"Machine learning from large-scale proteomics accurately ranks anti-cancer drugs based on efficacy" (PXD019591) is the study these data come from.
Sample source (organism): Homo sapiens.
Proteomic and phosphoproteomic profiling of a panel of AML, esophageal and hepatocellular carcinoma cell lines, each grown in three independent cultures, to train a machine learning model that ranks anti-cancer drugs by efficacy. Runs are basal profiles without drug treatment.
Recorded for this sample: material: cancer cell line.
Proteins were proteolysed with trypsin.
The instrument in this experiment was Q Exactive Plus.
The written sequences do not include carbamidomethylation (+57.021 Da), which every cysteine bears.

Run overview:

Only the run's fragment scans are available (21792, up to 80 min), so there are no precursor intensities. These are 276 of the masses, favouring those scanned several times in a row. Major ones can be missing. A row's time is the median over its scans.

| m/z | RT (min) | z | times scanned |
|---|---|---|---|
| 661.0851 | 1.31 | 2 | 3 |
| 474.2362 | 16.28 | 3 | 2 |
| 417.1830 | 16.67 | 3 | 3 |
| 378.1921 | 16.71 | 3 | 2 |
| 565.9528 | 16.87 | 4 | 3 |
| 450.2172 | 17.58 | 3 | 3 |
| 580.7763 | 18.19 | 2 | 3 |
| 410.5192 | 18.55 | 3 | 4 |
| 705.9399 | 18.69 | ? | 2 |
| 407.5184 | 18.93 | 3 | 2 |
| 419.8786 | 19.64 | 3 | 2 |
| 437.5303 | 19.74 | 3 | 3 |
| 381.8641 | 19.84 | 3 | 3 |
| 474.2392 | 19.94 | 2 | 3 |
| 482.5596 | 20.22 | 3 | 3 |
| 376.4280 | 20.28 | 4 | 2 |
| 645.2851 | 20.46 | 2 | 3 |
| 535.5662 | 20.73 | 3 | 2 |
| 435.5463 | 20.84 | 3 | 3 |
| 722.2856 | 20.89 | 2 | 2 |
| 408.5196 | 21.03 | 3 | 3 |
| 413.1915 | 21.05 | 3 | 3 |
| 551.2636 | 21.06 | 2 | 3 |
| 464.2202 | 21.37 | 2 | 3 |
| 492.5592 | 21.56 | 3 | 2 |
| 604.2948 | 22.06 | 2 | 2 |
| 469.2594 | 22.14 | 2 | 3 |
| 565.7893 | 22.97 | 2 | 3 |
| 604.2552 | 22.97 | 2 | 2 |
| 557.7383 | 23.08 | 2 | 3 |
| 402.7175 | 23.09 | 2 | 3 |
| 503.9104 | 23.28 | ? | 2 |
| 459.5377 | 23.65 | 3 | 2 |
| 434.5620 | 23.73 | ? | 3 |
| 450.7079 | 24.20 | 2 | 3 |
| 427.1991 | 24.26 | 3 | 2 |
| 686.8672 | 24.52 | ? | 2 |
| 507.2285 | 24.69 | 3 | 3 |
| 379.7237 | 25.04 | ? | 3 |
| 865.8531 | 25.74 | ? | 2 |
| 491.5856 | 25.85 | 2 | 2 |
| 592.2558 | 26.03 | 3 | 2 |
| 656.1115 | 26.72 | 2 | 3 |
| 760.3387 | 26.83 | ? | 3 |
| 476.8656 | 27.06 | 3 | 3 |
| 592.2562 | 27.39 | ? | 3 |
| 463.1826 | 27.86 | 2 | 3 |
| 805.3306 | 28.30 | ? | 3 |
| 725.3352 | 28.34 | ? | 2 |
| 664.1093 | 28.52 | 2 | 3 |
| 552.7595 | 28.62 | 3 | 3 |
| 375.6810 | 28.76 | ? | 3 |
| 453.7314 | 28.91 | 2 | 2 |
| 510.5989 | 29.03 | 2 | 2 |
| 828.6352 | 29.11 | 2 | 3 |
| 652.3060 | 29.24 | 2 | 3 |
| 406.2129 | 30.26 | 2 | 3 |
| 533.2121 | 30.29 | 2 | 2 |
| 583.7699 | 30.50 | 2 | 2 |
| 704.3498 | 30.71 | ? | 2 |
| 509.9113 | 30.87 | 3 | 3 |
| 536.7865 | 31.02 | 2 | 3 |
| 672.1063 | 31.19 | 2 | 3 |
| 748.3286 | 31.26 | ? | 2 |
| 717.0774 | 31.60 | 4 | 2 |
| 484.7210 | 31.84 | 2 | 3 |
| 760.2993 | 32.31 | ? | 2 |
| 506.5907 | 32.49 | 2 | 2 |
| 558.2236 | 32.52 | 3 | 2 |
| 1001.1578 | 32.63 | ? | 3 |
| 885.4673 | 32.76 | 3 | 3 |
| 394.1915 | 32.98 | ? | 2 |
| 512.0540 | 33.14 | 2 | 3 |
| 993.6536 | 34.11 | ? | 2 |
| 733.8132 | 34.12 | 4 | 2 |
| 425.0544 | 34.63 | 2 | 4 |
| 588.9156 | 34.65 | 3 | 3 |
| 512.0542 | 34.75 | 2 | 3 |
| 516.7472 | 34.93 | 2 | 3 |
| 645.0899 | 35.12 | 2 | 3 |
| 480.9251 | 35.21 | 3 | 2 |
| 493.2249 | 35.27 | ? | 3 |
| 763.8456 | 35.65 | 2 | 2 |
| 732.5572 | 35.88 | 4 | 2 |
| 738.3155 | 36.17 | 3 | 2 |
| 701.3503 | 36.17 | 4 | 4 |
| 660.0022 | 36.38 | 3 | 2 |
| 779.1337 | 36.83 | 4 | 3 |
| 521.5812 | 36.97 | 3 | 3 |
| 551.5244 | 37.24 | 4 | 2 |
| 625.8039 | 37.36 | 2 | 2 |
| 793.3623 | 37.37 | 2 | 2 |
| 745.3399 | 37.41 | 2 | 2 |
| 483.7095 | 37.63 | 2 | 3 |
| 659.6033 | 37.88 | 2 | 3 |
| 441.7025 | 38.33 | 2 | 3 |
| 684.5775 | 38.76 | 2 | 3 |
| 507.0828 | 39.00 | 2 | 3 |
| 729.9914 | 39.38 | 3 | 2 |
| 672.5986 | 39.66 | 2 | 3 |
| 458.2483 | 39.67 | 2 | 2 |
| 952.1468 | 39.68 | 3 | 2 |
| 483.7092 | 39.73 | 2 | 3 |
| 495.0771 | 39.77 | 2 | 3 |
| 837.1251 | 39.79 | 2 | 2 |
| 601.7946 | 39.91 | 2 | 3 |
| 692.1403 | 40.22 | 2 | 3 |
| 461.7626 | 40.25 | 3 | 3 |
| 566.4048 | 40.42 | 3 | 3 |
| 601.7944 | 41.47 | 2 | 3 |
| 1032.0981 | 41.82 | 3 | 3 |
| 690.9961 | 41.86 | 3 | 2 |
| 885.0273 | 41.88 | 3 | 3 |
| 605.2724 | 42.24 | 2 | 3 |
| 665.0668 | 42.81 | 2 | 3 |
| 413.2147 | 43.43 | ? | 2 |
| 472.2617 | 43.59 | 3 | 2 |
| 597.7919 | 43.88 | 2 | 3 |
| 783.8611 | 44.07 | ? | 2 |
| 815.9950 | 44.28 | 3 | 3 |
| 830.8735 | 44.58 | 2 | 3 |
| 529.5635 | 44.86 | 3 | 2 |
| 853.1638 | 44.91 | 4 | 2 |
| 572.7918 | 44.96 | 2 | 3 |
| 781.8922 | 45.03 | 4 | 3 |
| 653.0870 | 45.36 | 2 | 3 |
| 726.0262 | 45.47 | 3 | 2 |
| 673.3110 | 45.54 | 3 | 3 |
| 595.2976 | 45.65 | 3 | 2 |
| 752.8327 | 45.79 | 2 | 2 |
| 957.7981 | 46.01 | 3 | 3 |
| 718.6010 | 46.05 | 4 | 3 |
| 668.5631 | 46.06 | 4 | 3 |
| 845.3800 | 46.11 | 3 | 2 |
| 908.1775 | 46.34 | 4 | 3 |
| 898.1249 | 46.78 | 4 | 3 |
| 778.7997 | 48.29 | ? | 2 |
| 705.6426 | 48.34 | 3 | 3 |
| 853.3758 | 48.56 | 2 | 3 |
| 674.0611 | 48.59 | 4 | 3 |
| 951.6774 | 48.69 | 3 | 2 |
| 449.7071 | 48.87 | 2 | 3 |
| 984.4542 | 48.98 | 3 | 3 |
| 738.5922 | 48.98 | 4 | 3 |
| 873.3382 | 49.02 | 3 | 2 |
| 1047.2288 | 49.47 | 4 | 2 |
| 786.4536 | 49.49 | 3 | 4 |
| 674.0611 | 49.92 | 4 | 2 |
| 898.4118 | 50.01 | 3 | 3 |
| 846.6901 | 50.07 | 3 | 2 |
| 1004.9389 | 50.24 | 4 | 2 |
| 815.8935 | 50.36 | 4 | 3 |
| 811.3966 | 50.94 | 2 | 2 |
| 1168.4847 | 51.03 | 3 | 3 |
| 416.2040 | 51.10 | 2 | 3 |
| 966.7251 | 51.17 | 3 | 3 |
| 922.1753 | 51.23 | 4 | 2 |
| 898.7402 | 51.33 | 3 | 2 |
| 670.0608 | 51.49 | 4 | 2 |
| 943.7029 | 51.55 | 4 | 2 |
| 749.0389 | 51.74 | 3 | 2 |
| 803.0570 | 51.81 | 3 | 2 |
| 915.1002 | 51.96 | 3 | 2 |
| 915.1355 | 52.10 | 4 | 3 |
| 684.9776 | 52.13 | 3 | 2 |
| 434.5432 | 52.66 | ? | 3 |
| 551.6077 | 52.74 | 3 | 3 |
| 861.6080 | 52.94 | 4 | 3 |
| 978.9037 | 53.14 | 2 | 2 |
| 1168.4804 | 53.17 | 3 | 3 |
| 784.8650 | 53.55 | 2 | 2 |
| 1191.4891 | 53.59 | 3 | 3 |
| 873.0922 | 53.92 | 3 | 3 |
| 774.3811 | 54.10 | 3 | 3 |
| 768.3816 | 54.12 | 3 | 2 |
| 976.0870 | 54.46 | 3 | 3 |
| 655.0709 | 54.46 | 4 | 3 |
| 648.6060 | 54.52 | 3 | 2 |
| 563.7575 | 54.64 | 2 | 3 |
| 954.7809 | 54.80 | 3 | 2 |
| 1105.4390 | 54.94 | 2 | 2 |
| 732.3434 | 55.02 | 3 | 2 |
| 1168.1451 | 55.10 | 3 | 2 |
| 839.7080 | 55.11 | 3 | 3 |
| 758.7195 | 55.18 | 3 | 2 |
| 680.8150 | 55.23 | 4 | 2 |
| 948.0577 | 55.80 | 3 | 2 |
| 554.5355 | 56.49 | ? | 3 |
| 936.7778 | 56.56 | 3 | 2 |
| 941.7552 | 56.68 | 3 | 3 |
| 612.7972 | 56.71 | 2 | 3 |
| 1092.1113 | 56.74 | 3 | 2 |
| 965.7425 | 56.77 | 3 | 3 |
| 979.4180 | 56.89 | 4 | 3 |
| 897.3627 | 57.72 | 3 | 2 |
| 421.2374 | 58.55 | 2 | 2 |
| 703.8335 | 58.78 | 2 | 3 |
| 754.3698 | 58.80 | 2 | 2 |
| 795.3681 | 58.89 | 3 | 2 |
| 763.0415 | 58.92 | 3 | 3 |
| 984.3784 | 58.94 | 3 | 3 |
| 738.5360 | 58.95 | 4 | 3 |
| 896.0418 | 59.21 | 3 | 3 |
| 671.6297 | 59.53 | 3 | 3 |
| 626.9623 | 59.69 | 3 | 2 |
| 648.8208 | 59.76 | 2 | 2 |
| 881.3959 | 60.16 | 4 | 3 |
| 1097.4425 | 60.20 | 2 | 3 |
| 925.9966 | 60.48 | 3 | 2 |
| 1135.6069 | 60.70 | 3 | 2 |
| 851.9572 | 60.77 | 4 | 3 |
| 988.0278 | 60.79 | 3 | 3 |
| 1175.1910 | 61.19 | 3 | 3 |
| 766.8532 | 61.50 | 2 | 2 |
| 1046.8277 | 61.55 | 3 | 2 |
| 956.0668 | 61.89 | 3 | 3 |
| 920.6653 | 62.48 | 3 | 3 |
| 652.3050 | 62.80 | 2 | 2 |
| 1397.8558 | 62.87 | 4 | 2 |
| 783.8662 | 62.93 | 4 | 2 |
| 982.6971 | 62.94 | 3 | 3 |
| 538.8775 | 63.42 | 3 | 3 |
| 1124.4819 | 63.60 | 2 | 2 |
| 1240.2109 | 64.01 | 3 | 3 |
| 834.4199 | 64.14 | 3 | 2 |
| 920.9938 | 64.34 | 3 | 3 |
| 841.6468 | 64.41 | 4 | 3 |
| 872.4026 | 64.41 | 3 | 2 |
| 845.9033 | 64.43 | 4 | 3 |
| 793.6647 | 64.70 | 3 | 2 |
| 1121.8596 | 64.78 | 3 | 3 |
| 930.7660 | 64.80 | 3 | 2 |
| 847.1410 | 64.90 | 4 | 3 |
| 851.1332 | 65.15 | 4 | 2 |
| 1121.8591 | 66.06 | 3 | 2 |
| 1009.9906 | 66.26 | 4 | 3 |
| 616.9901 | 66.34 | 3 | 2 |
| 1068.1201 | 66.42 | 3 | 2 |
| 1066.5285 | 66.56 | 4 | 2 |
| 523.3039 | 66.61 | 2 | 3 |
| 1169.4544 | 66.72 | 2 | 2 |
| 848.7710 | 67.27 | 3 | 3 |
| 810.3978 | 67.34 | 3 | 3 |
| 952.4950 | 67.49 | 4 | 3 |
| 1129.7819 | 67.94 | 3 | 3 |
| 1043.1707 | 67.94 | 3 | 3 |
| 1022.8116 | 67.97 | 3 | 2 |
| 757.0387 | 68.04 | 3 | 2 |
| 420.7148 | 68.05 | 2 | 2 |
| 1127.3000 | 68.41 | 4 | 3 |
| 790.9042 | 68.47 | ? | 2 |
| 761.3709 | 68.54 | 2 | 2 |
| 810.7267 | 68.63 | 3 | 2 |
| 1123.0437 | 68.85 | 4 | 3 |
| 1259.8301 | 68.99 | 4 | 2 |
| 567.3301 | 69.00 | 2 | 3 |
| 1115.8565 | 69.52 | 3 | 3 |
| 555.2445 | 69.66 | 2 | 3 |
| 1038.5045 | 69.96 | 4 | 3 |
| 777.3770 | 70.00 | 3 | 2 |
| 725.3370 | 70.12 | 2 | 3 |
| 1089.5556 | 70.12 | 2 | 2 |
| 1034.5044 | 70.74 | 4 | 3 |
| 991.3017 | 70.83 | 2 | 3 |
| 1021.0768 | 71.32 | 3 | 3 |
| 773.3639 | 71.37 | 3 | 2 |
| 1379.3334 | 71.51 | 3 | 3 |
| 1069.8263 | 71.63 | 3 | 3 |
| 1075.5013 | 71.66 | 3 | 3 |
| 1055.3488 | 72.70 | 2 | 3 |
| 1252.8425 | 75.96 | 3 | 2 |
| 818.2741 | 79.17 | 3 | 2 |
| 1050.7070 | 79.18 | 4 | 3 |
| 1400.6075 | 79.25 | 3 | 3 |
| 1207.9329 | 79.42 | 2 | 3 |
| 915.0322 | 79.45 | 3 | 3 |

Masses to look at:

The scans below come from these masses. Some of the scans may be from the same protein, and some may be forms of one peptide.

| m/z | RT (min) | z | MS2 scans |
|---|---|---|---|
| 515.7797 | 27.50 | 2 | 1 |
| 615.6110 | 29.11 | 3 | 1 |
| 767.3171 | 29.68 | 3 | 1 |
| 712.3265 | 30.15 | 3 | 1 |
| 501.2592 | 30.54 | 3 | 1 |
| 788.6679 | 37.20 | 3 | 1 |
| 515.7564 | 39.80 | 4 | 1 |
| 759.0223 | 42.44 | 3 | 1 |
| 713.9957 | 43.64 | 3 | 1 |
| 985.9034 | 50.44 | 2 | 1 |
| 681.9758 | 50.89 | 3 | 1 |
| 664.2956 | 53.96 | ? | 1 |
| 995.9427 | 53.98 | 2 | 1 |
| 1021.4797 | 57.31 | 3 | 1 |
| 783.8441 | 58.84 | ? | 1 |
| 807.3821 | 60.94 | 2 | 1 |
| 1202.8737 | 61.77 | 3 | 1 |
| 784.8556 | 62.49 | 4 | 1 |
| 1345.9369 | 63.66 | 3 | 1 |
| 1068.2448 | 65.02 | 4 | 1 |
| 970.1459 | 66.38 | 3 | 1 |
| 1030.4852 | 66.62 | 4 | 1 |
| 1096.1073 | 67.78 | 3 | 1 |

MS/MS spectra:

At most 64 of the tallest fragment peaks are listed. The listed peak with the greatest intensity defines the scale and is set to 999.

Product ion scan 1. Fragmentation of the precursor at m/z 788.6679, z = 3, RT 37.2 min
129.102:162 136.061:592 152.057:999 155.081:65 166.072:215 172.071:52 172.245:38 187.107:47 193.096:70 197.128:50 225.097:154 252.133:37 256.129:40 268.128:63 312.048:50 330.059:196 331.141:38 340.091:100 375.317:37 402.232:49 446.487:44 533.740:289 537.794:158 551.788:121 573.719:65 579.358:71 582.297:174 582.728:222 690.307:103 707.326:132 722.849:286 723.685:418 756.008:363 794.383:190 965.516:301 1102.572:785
Interpretation: GNLELRPGGAHPGTCS(+79.97)PS(+79.97)RPGS
Posterior probability: 35%
Could also be: GNLELRPGGAHPGTCS(+79.97)PSRPGS(+79.97) - 15%
The peaks do not settle the modification site.
From: CDK5 regulatory subunit-associated protein 2 (CDK5RAP2, Q96SN8), if the peptide is right
Fragment matches for the leading candidate: 172.07 b2 | 256.13 int PGT | 268.13 b3-NH3 | 551.79 b11^2 | 582.30 y6-H3PO4 | 582.73 y11-H3PO4^2 | 756.01 p-H3PO4^3 | 965.52 b10 | 1102.57 b11

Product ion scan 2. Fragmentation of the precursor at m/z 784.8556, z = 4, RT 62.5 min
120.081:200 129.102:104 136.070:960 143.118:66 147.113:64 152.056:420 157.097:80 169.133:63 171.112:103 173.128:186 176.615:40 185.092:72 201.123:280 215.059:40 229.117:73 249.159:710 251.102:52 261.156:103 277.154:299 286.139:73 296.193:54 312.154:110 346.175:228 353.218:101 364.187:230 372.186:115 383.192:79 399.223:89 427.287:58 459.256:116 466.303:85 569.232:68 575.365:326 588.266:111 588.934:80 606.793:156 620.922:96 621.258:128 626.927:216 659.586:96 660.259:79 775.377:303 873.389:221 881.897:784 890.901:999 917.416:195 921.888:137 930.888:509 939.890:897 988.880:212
Interpretation: LYSLLGIDLTAPSNNSS(+79.97)PRDS(+79.97)PCKENK
Posterior probability: 60%
Could also be: LYSLLGIDLTAPS(+79.97)NNSSPRDS(+79.97)PCKENK - 15%; LYSLLGIDLTAPSNNS(+79.97)SPRDS(+79.97)PCKENK - 15%
The peaks do not settle the modification site.
From: Protein strawberry notch homolog 1 (SBNO1, A3KN83)
Fragment matches for the leading candidate: 129.10 y1-H2O | 147.11 y1 | 249.16 a2 | 261.16 y2 | 277.15 b2 | 286.14 int GID | 346.18 b3-H2O | 364.19 b3 | 372.19 y3-H2O | 399.22 int LGID | 459.26 b4-H2O | 606.79 y10-H3PO4^2 | 659.59 y16^3 | 775.38 y6 | 939.89 y16-H3PO4^2 | 988.88 y16^2

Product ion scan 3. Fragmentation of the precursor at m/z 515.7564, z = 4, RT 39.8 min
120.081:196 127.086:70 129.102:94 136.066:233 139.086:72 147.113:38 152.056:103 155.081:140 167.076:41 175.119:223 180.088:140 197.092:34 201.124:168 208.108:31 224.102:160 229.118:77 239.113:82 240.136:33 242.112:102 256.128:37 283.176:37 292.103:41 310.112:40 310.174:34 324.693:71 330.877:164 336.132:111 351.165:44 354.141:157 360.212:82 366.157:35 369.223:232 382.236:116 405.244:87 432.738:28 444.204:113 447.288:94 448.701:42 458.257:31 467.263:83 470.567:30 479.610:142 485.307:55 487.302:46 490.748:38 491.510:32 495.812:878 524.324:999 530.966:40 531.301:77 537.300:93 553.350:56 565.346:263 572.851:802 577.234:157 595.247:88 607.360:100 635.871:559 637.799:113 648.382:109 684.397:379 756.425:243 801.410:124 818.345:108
Interpretation: DTHPGSPGS(+79.97)PGPALRPLPAR
Posterior probability: 99%
From: Zinc finger protein 444 (ZNF444, Q8N0Y2)
Fragment matches: 127.09 int PG-CO | 155.08 int PG | 175.12 y1 | 224.10 int PGS-H2O | 239.11 int TH | 242.11 int PGS | 330.88 y9^3 | 336.13 b3-H2O | 354.14 b3 | 366.16 b8-H2O^2 | 382.24 y11^3 | 447.29 y8^2 | 487.30 y9-NH3^2 | 495.81 y9^2 | 524.32 y10^2 | 553.35 y5 | 572.85 y11^2 | 577.23 b6-H2O | 595.25 b6 | 607.36 y12-H3PO4^2 | 635.87 y13-H3PO4^2 | 684.40 y14-H3PO4^2 | 756.43 y16-H3PO4^2 | 818.35 b9-H3PO4

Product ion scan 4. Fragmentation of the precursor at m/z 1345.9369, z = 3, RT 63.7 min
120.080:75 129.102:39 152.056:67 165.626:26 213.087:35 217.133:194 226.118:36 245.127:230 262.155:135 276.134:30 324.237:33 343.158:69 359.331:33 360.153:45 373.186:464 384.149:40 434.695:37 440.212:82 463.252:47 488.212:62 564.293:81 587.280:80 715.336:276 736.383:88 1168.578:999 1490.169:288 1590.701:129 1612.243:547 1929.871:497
Interpretation: LNDPFQPFPGNDS(+79.97)PKEKDPEIFCDPFTSATTTTNK
Posterior probability: 90%
From: Epidermal growth factor receptor substrate 15 (EPS15, P42566)
Fragment matches: 120.08 imm F | 129.10 y1-H2O | 213.09 int DP | 217.13 int PF-CO | 226.12 int QP | 245.13 int PF | 276.13 int FQ | 343.16 b3 | 360.15 int DPF | 373.19 int PFQ | 384.15 int PGND | 440.21 b4 | 463.25 y4 | 488.21 int DPFQ | 564.29 y5 | 587.28 b5 | 715.34 b6 | 736.38 y7 | 1168.58 y11 | 1490.17 y27-H3PO4^2 | 1590.70 y14 | 1612.24 y29-H3PO4^2 | 1929.87 y17

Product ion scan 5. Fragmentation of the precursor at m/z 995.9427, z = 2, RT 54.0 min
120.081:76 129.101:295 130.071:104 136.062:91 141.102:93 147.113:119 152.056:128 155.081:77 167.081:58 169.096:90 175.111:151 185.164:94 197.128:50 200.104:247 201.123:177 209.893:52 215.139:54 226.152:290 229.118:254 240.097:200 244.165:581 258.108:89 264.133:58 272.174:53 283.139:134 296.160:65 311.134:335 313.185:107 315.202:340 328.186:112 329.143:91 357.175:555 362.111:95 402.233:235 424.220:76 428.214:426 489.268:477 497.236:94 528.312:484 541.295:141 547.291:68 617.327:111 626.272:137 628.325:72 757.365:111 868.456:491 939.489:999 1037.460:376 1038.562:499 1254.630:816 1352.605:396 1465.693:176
Interpretation: VEQALSEVAS(+79.97)S(+79.97)LQSSAPK
Posterior probability: 98%
From: Tetratricopeptide repeat protein 7B (TTC7B, Q86TV6)
Fragment matches: 129.10 y1-H2O | 147.11 y1 | 201.12 a2 | 226.15 y2-H2O | 229.12 b2 | 244.17 y2 | 311.13 int EQA-H2O | 313.19 int QAL | 315.20 y3 | 329.14 int EQA | 357.18 b3 | 402.23 y4 | 428.21 b4 | 489.27 y5 | 541.30 b5 | 617.33 y6 | 628.33 b6 | 757.37 b7 | 1037.46 y10-H3PO4 | 1352.61 y13-H3PO4 | 1465.69 y14-H3PO4

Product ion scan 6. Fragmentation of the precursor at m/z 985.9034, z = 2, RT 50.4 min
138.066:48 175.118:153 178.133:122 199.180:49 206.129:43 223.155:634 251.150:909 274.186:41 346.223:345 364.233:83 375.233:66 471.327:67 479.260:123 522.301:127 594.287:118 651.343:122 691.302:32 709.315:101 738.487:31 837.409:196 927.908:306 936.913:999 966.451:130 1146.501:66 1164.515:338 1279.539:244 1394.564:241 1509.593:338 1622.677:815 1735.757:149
Interpretation: HLLDDDES(+79.97)EGEEFTVR
Posterior probability: 99%
From: Recombining binding protein suppressor of hairless (RBPJ, Q06330)
Fragment matches: 175.12 y1 | 223.16 a2 | 251.15 b2 | 274.19 y2 | 346.22 b3-H2O | 364.23 b3 | 375.23 y3 | 479.26 b4 | 522.30 y4 | 594.29 b5 | 651.34 y5 | 691.30 b6-H2O | 709.32 b6 | 837.41 y7 | 936.91 p-H3PO4^2 | 966.45 y8 | 1164.52 y10-H3PO4 | 1279.54 y11-H3PO4 | 1394.56 y12-H3PO4 | 1509.59 y13-H3PO4 | 1622.68 y14-H3PO4 | 1735.76 y15-H3PO4

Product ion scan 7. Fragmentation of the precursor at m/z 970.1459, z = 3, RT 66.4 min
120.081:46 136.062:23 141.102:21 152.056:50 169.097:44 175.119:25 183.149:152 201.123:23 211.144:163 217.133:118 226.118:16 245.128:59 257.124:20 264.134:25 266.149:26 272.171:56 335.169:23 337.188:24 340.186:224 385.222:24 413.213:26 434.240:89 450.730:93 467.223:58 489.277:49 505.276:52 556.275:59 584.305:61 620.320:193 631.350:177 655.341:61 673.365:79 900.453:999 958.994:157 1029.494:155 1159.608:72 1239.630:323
Interpretation: EVAGGAAVGLS(+79.97)PPAPAPFPLEPGDAATAAAR
Posterior probability: 90%
From: Homeobox protein SIX4 (SIX4, Q9UIU6)
Fragment matches: 120.08 imm F | 141.10 int PA-CO | 169.10 int PA | 175.12 y1 | 183.15 int PL-CO | 201.12 a2 | 211.14 int PL | 217.13 int PF-CO | 245.13 int PF | 257.12 int AGGA | 266.15 int PPA | 337.19 int PAPA | 340.19 int PLE | 434.24 int PPAPA | 450.73 y10^2 | 467.22 b6-H2O | 489.28 y5 | 556.28 b7 | 584.31 int PFPLE | 620.32 y13^2 | 631.35 y7 | 655.34 b8 | 900.45 y10 | 958.99 y20^2 | 1029.49 y11 | 1159.61 b14-H3PO4 | 1239.63 y13

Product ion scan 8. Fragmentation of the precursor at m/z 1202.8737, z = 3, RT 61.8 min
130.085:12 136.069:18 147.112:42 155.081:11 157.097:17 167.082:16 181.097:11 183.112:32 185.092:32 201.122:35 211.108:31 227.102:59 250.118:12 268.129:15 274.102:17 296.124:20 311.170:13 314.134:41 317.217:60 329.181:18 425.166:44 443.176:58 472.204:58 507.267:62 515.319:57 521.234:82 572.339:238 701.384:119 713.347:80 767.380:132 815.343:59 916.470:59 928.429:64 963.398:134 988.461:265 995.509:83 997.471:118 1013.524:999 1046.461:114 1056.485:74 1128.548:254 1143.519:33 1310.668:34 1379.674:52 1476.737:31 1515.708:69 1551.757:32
Interpretation: EVDPSTGELQSLQMPESEGPSS(+79.97)LDPSQEGPTGLK
Posterior probability: 60%
Could also be: EVDPSTGELQSLQMPESEGPS(+79.97)SLDPSQEGPTGLK - 25%; EVDPSTGELQSLQMPES(+79.97)EGPSSLDPSQEGPTGLK - 5%
The peaks do not settle the modification site.
From: Sequestosome-1 (SQSTM1, Q13501)
Fragment matches for the leading candidate: 130.09 y1-NH3 | 147.11 y1 | 155.08 int GP | 157.10 int PS-CO | 167.08 int PS-H2O | 185.09 int PS | 201.12 a2 | 211.11 b2-H2O | 227.10 int PE | 274.10 int SEG | 296.12 int PES-H2O | 311.17 int LQS-H2O | 314.13 int PES | 317.22 y3 | 329.18 int LQS | 443.18 int PESE | 472.20 int PSTGE | 507.27 y10^2 | 515.32 y5 | 572.34 y6 | 701.38 y7 | 815.34 b8 | 916.47 y9 | 928.43 b9 | 995.51 y10-H2O | 997.47 y20-H3PO4^2 | 1013.52 y10 | 1046.46 y20^2 | 1056.49 b10 | 1128.55 y11 | 1143.52 b11 | 1310.67 y13-H3PO4 | 1515.71 b14 | 1551.76 y16-H3PO4

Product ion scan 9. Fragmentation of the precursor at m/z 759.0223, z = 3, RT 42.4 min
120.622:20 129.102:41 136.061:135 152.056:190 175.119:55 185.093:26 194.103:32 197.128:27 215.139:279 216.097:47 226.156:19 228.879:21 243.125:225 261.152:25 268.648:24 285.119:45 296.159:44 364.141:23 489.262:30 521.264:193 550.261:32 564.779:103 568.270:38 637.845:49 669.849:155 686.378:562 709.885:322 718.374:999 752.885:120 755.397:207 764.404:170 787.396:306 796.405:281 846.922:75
Interpretation: ELAGNTSS(+79.97)PPLSPGRPSPM(+15.99)QR
Posterior probability: 90%
From: BCL11 transcription factor A (BCL11A, Q9H165)
Fragment matches: 175.12 y1 | 185.09 int SP | 215.14 a2 | 216.10 int NT | 296.16 b3-H2O | 489.26 y9-CH4SO^2 | 521.26 y9^2 | 564.78 y10^2 | 568.27 b6-H2O | 637.85 y12-CH4SO^2 | 669.85 y12^2 | 686.38 y13-CH4SO^2 | 718.37 y13^2 | 752.89 y14-H3PO4^2 | 796.41 y15-H3PO4^2 | 846.92 y16-H3PO4^2

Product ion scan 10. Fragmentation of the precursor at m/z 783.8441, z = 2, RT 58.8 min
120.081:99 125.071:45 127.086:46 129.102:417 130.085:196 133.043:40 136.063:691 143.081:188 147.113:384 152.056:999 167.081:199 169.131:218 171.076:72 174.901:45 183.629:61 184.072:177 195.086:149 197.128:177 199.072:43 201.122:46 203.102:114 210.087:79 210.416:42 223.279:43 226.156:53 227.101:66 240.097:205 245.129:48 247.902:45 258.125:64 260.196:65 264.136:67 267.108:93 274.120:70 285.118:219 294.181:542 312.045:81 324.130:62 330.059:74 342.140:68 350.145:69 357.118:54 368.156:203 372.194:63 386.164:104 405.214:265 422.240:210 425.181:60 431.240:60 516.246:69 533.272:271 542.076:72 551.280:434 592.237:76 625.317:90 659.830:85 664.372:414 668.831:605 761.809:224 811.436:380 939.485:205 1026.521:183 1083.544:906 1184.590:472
Interpretation: GGS(+79.97)TTGSQFLEQFK
Posterior probability: 90%
Could also be: GGST(+79.97)TGSQFLEQFK - 10%
The peaks do not settle the modification site.
From: Ubiquitin-associated protein 2-like (UBAP2L, Q14157)
Fragment matches for the leading candidate: 120.08 imm F | 129.10 y1-H2O | 130.09 y1-NH3 | 147.11 y1 | 184.07 b3-H3PO4 | 203.10 int TT | 285.12 b4-H3PO4 | 294.18 y2 | 386.16 b5-H3PO4 | 405.21 y3-NH3 | 422.24 y3 | 533.27 y4-H2O | 551.28 y4 | 664.37 y5 | 811.44 y6 | 939.49 y7 | 1026.52 y8 | 1083.54 y9 | 1184.59 y10

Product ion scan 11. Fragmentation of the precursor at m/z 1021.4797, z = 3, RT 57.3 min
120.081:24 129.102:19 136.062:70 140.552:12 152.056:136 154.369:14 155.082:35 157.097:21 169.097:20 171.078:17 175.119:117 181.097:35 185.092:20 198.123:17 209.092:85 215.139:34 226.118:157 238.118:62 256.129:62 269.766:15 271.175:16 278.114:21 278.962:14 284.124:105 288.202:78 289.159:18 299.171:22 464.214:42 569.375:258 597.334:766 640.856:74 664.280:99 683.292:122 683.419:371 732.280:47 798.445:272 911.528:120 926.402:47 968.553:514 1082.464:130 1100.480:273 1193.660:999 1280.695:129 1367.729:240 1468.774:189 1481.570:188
Interpretation: (-17.03)-QPPGTQQSHSS(+79.97)PGEITSSPQGLDNPALLR
Posterior probability: 45%
Could also be: (-17.03)-QPPGTQQS(+79.97)HSSPGEITSSPQGLDNPALLR - 35%; (-17.03)-QPPGTQQSHS(+79.97)SPGEITSSPQGLDNPALLR - 15%
The peaks do not settle the modification site.
From: Protein DDI1 homolog 2 (DDI2, Q5TDH0)
Fragment matches for the leading candidate: 155.08 int PG | 157.10 int SP-CO | 169.10 int PA | 175.12 y1 | 181.10 a2 | 185.09 int SP | 198.12 int PQ-CO | 209.09 b2 | 215.14 int IT | 226.12 int PQ | 238.12 int PGT-H2O | 256.13 int PGT | 271.18 y2-NH3 | 284.12 int PGE | 288.20 y2 | 299.17 int QGL | 464.21 b5 | 569.38 y5 | 597.33 y11^2 | 640.86 y12^2 | 683.42 y6 | 732.28 b14-H2O^2 | 798.45 y7 | 911.53 y8 | 926.40 b9-H2O | 968.55 y9 | 1100.48 b11-H3PO4 | 1193.66 y11 | 1280.70 y12 | 1367.73 y13 | 1468.77 y14 | 1481.57 b14

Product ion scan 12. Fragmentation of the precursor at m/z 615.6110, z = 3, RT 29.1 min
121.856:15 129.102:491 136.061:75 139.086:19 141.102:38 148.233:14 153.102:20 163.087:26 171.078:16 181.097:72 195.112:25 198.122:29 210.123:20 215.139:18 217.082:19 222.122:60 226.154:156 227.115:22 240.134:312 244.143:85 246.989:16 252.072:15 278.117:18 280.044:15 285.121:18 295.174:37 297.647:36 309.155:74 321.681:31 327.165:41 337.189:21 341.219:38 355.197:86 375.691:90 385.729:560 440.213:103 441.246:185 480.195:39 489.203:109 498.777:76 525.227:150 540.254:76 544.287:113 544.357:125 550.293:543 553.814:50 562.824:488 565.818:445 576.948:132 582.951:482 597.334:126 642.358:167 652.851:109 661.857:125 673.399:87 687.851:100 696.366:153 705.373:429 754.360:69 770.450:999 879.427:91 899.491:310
Interpretation: no reliable match

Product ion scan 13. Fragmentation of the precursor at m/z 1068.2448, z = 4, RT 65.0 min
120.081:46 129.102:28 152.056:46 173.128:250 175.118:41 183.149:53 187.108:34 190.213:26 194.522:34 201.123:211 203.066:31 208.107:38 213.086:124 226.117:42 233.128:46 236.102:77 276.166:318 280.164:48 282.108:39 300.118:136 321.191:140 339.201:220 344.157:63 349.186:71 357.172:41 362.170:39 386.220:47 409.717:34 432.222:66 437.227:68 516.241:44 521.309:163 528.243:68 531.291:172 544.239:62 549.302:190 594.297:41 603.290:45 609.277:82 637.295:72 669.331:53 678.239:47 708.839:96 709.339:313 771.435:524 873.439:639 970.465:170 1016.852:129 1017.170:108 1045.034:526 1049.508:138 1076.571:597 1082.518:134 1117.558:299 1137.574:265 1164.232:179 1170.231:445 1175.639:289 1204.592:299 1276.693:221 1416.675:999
Interpretation: TVSS(+79.97)PIPY(+79.97)TPS(+79.97)PSSSRPISPGLSYASHTVGFTPPTSLTR
Posterior probability: 20%
Could also be: TVSS(+79.97)PIPY(+79.97)TPSPSSSRPIS(+79.97)PGLSYASHTVGFTPPTSLTR - 15%; TVSS(+79.97)PIPY(+79.97)T(+79.97)PSPSSSRPISPGLSYASHTVGFTPPTSLTR - 10%
The peaks do not settle the modification site.
From: Coiled-coil domain-containing protein 6 (CCDC6, Q16204), if the peptide is right
Fragment matches for the leading candidate: 120.08 imm F | 173.13 a2 | 175.12 y1 | 201.12 b2 | 276.17 y2 | 280.16 y5-H2O^2 | 357.17 b4-H3PO4 | 386.22 y7^2 | 771.44 y7 | 1045.03 y20^2 | 1076.57 y10 | 1175.64 y11 | 1276.69 y12

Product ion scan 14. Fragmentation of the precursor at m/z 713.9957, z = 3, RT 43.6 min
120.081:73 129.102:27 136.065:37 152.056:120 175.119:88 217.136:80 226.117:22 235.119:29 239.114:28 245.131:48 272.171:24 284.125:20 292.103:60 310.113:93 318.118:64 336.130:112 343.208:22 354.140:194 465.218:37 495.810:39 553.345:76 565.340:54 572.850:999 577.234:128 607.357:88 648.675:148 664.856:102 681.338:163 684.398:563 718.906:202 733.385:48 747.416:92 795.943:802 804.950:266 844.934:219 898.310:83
Relative to scan 3, this peptide measures about 79.97 Da heavier. The peaks in common include that scan's b3, y1, y5, y9^2 and y11^2.
Interpretation: DTHPGS(+79.97)PGS(+79.97)PGPALRPLPAR
Posterior probability: 90%
From: Zinc finger protein 444 (ZNF444, Q8N0Y2)
Fragment matches: 175.12 y1 | 226.12 int GPA | 235.12 int HP | 239.11 int TH | 336.13 b3-H2O | 343.21 y3 | 354.14 b3 | 495.81 y9^2 | 553.35 y5 | 572.85 y11^2 | 577.23 b6-H3PO4 | 607.36 y12-H3PO4^2 | 681.34 p-H3PO4^3 | 684.40 y14-H3PO4^2 | 733.39 y14^2 | 844.93 y17-H3PO4^2 | 898.31 b9-H3PO4

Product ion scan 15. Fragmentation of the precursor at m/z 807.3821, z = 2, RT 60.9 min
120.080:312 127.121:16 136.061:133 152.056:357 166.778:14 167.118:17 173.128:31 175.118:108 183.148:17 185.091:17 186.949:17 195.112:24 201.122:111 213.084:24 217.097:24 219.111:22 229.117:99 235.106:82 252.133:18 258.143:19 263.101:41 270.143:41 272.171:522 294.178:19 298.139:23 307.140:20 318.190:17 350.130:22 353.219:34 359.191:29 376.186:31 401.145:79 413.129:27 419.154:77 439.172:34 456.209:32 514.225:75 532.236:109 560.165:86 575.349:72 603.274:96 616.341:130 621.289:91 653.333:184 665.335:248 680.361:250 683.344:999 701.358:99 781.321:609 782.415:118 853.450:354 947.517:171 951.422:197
Interpretation: IDFSSIAVPGTSS(+79.97)PR
Posterior probability: 95%
From: Protein DDI1 homolog 2 (DDI2, Q5TDH0)
Fragment matches: 120.08 imm F | 175.12 y1 | 201.12 a2 | 217.10 int FS-H2O | 229.12 b2 | 235.11 int FS | 263.10 int DF | 272.17 y2 | 359.19 int SSIA | 376.19 b3 | 439.17 y3 | 532.24 b5-H2O | 683.34 y7-H3PO4 | 781.32 y7 | 782.42 y8-H3PO4 | 853.45 y9-H3PO4 | 951.42 y9

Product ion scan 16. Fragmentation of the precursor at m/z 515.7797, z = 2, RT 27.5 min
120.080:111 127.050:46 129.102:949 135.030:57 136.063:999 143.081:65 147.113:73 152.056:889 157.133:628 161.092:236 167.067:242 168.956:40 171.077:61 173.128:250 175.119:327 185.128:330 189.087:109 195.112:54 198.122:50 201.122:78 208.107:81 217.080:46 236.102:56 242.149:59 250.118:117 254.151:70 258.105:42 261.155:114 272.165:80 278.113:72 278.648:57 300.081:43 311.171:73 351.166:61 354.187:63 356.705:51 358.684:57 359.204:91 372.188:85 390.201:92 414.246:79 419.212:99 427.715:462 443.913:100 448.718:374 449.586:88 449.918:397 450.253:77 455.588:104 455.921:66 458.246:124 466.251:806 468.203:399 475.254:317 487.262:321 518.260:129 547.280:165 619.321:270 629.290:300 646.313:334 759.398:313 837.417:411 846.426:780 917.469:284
Interpretation: LASLQQENK
Posterior probability: 99%
From: Coiled-coil domain-containing protein 6 (CCDC6, Q16204)
Fragment matches: 129.10 y1-H2O | 147.11 y1 | 157.13 a2 | 185.13 b2 | 254.15 b3-H2O | 261.16 y2 | 272.17 b3 | 372.19 y3-H2O | 390.20 y3 | 518.26 y4 | 629.29 y5-NH3 | 646.31 y5 | 759.40 y6 | 846.43 y7 | 917.47 y8

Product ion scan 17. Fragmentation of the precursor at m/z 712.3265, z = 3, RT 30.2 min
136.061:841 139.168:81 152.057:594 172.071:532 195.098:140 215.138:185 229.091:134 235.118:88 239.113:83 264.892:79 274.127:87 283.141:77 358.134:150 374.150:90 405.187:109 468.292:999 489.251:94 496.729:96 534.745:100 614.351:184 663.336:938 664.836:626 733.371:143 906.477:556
Interpretation: NGGELTHPTHSPGQSS(+79.97)PRPV
Posterior probability: 75%
Could also be: NGGELTHPTHSPGQS(+79.97)SPRPV - 5%
The peaks do not settle the modification site.
From: Ubiquitin carboxyl-terminal hydrolase 42 (USP42, Q9H9J4), if the peptide is right
Fragment matches for the leading candidate: 172.07 b2 | 215.14 y2 | 229.09 b3 | 235.12 int HP | 239.11 int TH | 283.14 int PGQ | 358.13 b4 | 468.29 y4 | 664.84 y13-H3PO4^2 | 733.37 y14-H3PO4^2 | 906.48 y9-H3PO4

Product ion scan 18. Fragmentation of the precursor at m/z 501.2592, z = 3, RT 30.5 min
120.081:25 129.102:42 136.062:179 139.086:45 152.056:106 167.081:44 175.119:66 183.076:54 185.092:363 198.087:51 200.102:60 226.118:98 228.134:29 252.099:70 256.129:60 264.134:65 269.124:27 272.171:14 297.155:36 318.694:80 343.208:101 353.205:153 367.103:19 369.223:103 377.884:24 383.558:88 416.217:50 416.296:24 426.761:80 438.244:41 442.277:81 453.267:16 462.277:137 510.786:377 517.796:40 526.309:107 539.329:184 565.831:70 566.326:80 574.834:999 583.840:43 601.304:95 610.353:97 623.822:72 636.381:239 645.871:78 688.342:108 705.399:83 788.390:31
Interpretation: (+42.01)-AAAPQAPGRGS(+79.97)LRK
Posterior probability: 95%
From: Ribonuclease P protein subunit p38 (RPP38, P78345)
Fragment matches: 129.10 y1-H2O | 167.08 b2-H2O | 185.09 b2 | 200.10 int QA | 226.12 int PQ | 228.13 a3 | 256.13 b3 | 297.16 int APQ | 416.22 y11^3 | 416.30 y3 | 426.76 y8-H3PO4^2 | 462.28 y9-H3PO4^2 | 526.31 y10-H3PO4^2 | 574.83 y11-H3PO4^2 | 610.35 y12-H3PO4^2 | 623.82 y11^2 | 645.87 y13-H3PO4^2 | 688.34 b8-H2O

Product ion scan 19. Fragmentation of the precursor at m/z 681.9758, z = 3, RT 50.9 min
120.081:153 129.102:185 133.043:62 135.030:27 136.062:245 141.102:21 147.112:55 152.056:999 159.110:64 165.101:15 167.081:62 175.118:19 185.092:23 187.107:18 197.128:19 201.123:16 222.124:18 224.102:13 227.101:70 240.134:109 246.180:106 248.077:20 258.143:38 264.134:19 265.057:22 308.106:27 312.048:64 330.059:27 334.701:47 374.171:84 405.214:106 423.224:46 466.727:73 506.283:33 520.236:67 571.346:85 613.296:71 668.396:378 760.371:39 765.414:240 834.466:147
Interpretation: EKFPEFCSSPS(+79.97)PPVEVK
Posterior probability: 80%
Could also be: EKFPEFCSS(+79.97)PSPPVEVK - 5%
The peaks do not settle the modification site.
From: Integrator complex subunit 3 (INTS3, Q68E01)
Fragment matches for the leading candidate: 120.08 imm F | 129.10 y1-H2O | 133.04 imm C(cam) | 147.11 y1 | 240.13 b2-H2O | 246.18 y2 | 258.14 b2 | 334.70 y6^2 | 374.17 int FPE | 405.21 b3 | 423.22 int PPVE | 466.73 y8^2 | 571.35 y5 | 613.30 b5-H2O | 668.40 y6 | 760.37 b6-H2O | 834.47 y8-H3PO4

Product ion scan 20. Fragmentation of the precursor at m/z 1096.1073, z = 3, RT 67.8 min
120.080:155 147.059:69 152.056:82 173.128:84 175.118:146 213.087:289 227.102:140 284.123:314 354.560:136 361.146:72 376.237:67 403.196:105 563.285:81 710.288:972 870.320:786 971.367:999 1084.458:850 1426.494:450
Interpretation: (-17.03)-QGTPEASGHDENGT(+79.97)PDAFSQLLTCPYCDR
Posterior probability: 20%
Could also be: (-17.03)-QGT(+79.97)PEASGHDENGTPDAFSQLLTCPYCDR - 15%; (-17.03)-QGTPEASGHDENGTPDAFS(+79.97)QLLTCPYCDR - 15%; (-17.03)-QGTPEAS(+79.97)GHDENGTPDAFSQLLTCPYCDR - 10%
The peaks do not settle the modification site.
From: Zinc finger E-box-binding homeobox 1 (ZEB1, P37275), if the peptide is right
Fragment matches for the leading candidate: 120.08 imm F | 175.12 y1 | 213.09 int PD | 227.10 int PE | 284.12 int PDA | 710.29 y5 | 870.32 y6 | 971.37 y7 | 1084.46 y8 | 1426.49 b14-H2O

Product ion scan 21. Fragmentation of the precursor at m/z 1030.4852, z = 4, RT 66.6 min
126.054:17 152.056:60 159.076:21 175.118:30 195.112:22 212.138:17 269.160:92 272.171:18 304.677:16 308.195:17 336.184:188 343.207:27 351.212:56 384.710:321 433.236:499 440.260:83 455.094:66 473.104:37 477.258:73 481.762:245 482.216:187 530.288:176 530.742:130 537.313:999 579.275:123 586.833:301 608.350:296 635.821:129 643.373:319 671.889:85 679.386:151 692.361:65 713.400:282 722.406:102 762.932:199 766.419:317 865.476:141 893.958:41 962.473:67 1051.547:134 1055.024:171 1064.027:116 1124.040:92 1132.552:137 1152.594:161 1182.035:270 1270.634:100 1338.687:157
Interpretation: GS(+79.97)PPRPPPPPPLLGTVSS(+79.97)PSSS(+79.97)PTHLWTGEVSAAPPPAR
Posterior probability: 50%
Could also be: GS(+79.97)PPRPPPPPPLLGTVSS(+79.97)PS(+79.97)SSPTHLWTGEVSAAPPPAR - 15%; GS(+79.97)PPRPPPPPPLLGTVSS(+79.97)PSS(+79.97)SPTHLWTGEVSAAPPPAR - 10%; GS(+79.97)PPRPPPPPPLLGTVS(+79.97)SPSSS(+79.97)PTHLWTGEVSAAPPPAR - 10%
The peaks do not settle the modification site.
From: Protein FAM117B (FAM117B, Q6P1L5)
Fragment matches for the leading candidate: 159.08 int GT | 175.12 y1 | 195.11 int PP | 269.16 y5^2 | 304.68 y6^2 | 308.20 int PPL | 336.18 b7-H3PO4^2 | 343.21 y3 | 351.21 int PPR | 384.71 b8-H3PO4^2 | 433.24 b9-H3PO4^2 | 440.26 y4 | 477.26 b5-H3PO4 | 481.76 b10-H3PO4^2 | 530.74 b10^2 | 537.31 y5 | 579.28 b11^2 | 586.83 b12-H3PO4^2 | 608.35 y6 | 635.82 b12^2 | 643.37 b13-H3PO4^2 | 671.89 b14-H3PO4^2 | 679.39 y7 | 692.36 b13^2 | 722.41 b15-H3PO4^2 | 766.42 y8 | 865.48 y9 | 893.96 y17^2 | 1051.55 y11 | 1064.03 y21-H3PO4^2 | 1152.59 y12 | 1270.63 b12 | 1338.69 y13

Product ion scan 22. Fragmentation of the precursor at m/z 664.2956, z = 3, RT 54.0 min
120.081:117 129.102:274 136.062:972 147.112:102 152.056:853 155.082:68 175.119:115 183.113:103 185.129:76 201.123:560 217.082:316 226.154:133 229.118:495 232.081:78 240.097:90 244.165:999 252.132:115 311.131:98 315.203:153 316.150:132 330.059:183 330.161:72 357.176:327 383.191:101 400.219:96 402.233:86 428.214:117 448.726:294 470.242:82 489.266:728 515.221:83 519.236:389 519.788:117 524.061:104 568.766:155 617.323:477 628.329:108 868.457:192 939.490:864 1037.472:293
Same neutral mass as scan 5, at another charge and at about the same time. Recurring here: scan 5's b4, b6, y1, y2, y3, y4, y5 and y6.
Interpretation: VEQALSEVAS(+79.97)S(+79.97)LQSSAPK
Posterior probability: 99%
From: Tetratricopeptide repeat protein 7B (TTC7B, Q86TV6)
Fragment matches: 129.10 y1-H2O | 147.11 y1 | 185.13 int AL | 201.12 a2 | 217.08 int SE | 226.15 y2-H2O | 229.12 b2 | 244.17 y2 | 315.20 y3 | 316.15 int SEV | 357.18 b3 | 400.22 y8-H3PO4^2 | 402.23 y4 | 428.21 b4 | 489.27 y5 | 519.24 y10-H3PO4^2 | 568.77 y11-H3PO4^2 | 617.32 y6 | 628.33 b6 | 1037.47 y10-H3PO4

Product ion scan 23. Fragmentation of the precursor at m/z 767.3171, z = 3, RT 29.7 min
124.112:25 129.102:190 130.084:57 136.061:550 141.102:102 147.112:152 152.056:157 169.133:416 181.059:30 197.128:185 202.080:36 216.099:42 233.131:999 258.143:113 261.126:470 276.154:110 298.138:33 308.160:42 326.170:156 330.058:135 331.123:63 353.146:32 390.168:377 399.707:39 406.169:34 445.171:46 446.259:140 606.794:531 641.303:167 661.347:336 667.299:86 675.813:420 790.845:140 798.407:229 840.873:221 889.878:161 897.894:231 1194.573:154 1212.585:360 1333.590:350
Interpretation: M(+15.99)LENTDNSS(+79.97)PSTEHSQGLEK
Posterior probability: 95%
From: Zinc finger CCCH-type antiviral protein 1-like (ZC3HAV1L, Q96H79)
Fragment matches: 129.10 y1-H2O | 130.08 y1-NH3 | 147.11 y1 | 197.13 b2-CH4SO | 202.08 int NS | 216.10 int NT | 233.13 a2 | 258.14 y2-H2O | 261.13 b2 | 276.15 y2 | 326.17 b3-CH4SO | 331.12 int NTD | 390.17 b3 | 399.71 y7^2 | 446.26 y4 | 606.79 y11^2 | 641.30 y12-H3PO4^2 | 661.35 y6 | 798.41 y7 | 1194.57 y11-H2O | 1212.59 y11

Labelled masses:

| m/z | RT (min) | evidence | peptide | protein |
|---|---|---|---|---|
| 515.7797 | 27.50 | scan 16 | LASLQQENK | CCDC6 |
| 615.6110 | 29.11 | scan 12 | unassigned | - |
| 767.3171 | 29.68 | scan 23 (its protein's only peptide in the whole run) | M(+15.99)LENTDNSS(+79.97)PSTEHSQGLEK | ZC3HAV1L (rests on one peptide) |
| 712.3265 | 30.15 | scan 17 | NGGELTHPTHSPGQSS(+79.97)PRPV (uncertain) | USP42, if the peptide is right |
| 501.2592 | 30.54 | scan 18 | (+42.01)-AAAPQAPGRGS(+79.97)LRK | RPP38 |
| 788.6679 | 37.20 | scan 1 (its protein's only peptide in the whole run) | GNLELRPGGAHPGTCS(+79.97)PS(+79.97)RPGS (only a guess) | CDK5RAP2, if the peptide is right (rests on one peptide) |
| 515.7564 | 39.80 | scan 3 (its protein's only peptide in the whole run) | DTHPGSPGS(+79.97)PGPALRPLPAR | ZNF444 (rests on one peptide) |
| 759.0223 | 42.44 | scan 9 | ELAGNTSS(+79.97)PPLSPGRPSPM(+15.99)QR | BCL11A |
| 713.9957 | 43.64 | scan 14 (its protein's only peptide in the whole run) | DTHPGS(+79.97)PGS(+79.97)PGPALRPLPAR | ZNF444 (rests on one peptide) |
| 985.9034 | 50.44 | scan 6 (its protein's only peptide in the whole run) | HLLDDDES(+79.97)EGEEFTVR | RBPJ (rests on one peptide) |
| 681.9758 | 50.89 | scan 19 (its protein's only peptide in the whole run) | EKFPEFCSSPS(+79.97)PPVEVK (site uncertain) | INTS3 (rests on one peptide) |
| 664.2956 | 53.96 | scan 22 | VEQALSEVAS(+79.97)S(+79.97)LQSSAPK | TTC7B |
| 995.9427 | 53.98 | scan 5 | VEQALSEVAS(+79.97)S(+79.97)LQSSAPK | TTC7B |
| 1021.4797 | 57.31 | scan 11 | (-17.03)-QPPGTQQSHSS(+79.97)PGEITSSPQGLDNPALLR (site uncertain) | DDI2 |
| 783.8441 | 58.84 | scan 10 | GGS(+79.97)TTGSQFLEQFK (site uncertain) | UBAP2L |
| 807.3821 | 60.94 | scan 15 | IDFSSIAVPGTSS(+79.97)PR | DDI2 |
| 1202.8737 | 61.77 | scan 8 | EVDPSTGELQSLQMPESEGPSS(+79.97)LDPSQEGPTGLK (site uncertain) | SQSTM1 |
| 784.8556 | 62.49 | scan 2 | LYSLLGIDLTAPSNNSS(+79.97)PRDS(+79.97)PCKENK (site uncertain) | SBNO1 |
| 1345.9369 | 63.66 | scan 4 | LNDPFQPFPGNDS(+79.97)PKEKDPEIFCDPFTSATTTTNK | EPS15 |
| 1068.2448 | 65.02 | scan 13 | TVSS(+79.97)PIPY(+79.97)TPS(+79.97)PSSSRPISPGLSYASHTVGFTPPTSLTR (only a guess) | CCDC6, if the peptide is right |
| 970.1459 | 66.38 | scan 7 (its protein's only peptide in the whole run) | EVAGGAAVGLS(+79.97)PPAPAPFPLEPGDAATAAAR | SIX4 (rests on one peptide) |
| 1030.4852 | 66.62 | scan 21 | GS(+79.97)PPRPPPPPPLLGTVSS(+79.97)PSSS(+79.97)PTHLWTGEVSAAPPPAR (site uncertain) | FAM117B |
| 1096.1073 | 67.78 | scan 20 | (-17.03)-QGTPEASGHDENGT(+79.97)PDAFSQLLTCPYCDR (only a guess) | ZEB1, if the peptide is right |

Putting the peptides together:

- Scans 11 and 15: 2 peptides of Protein DDI1 homolog 2 (DDI2, Q5TDH0). These scans cover residues 94-108 and 111-139 of its 399 residues.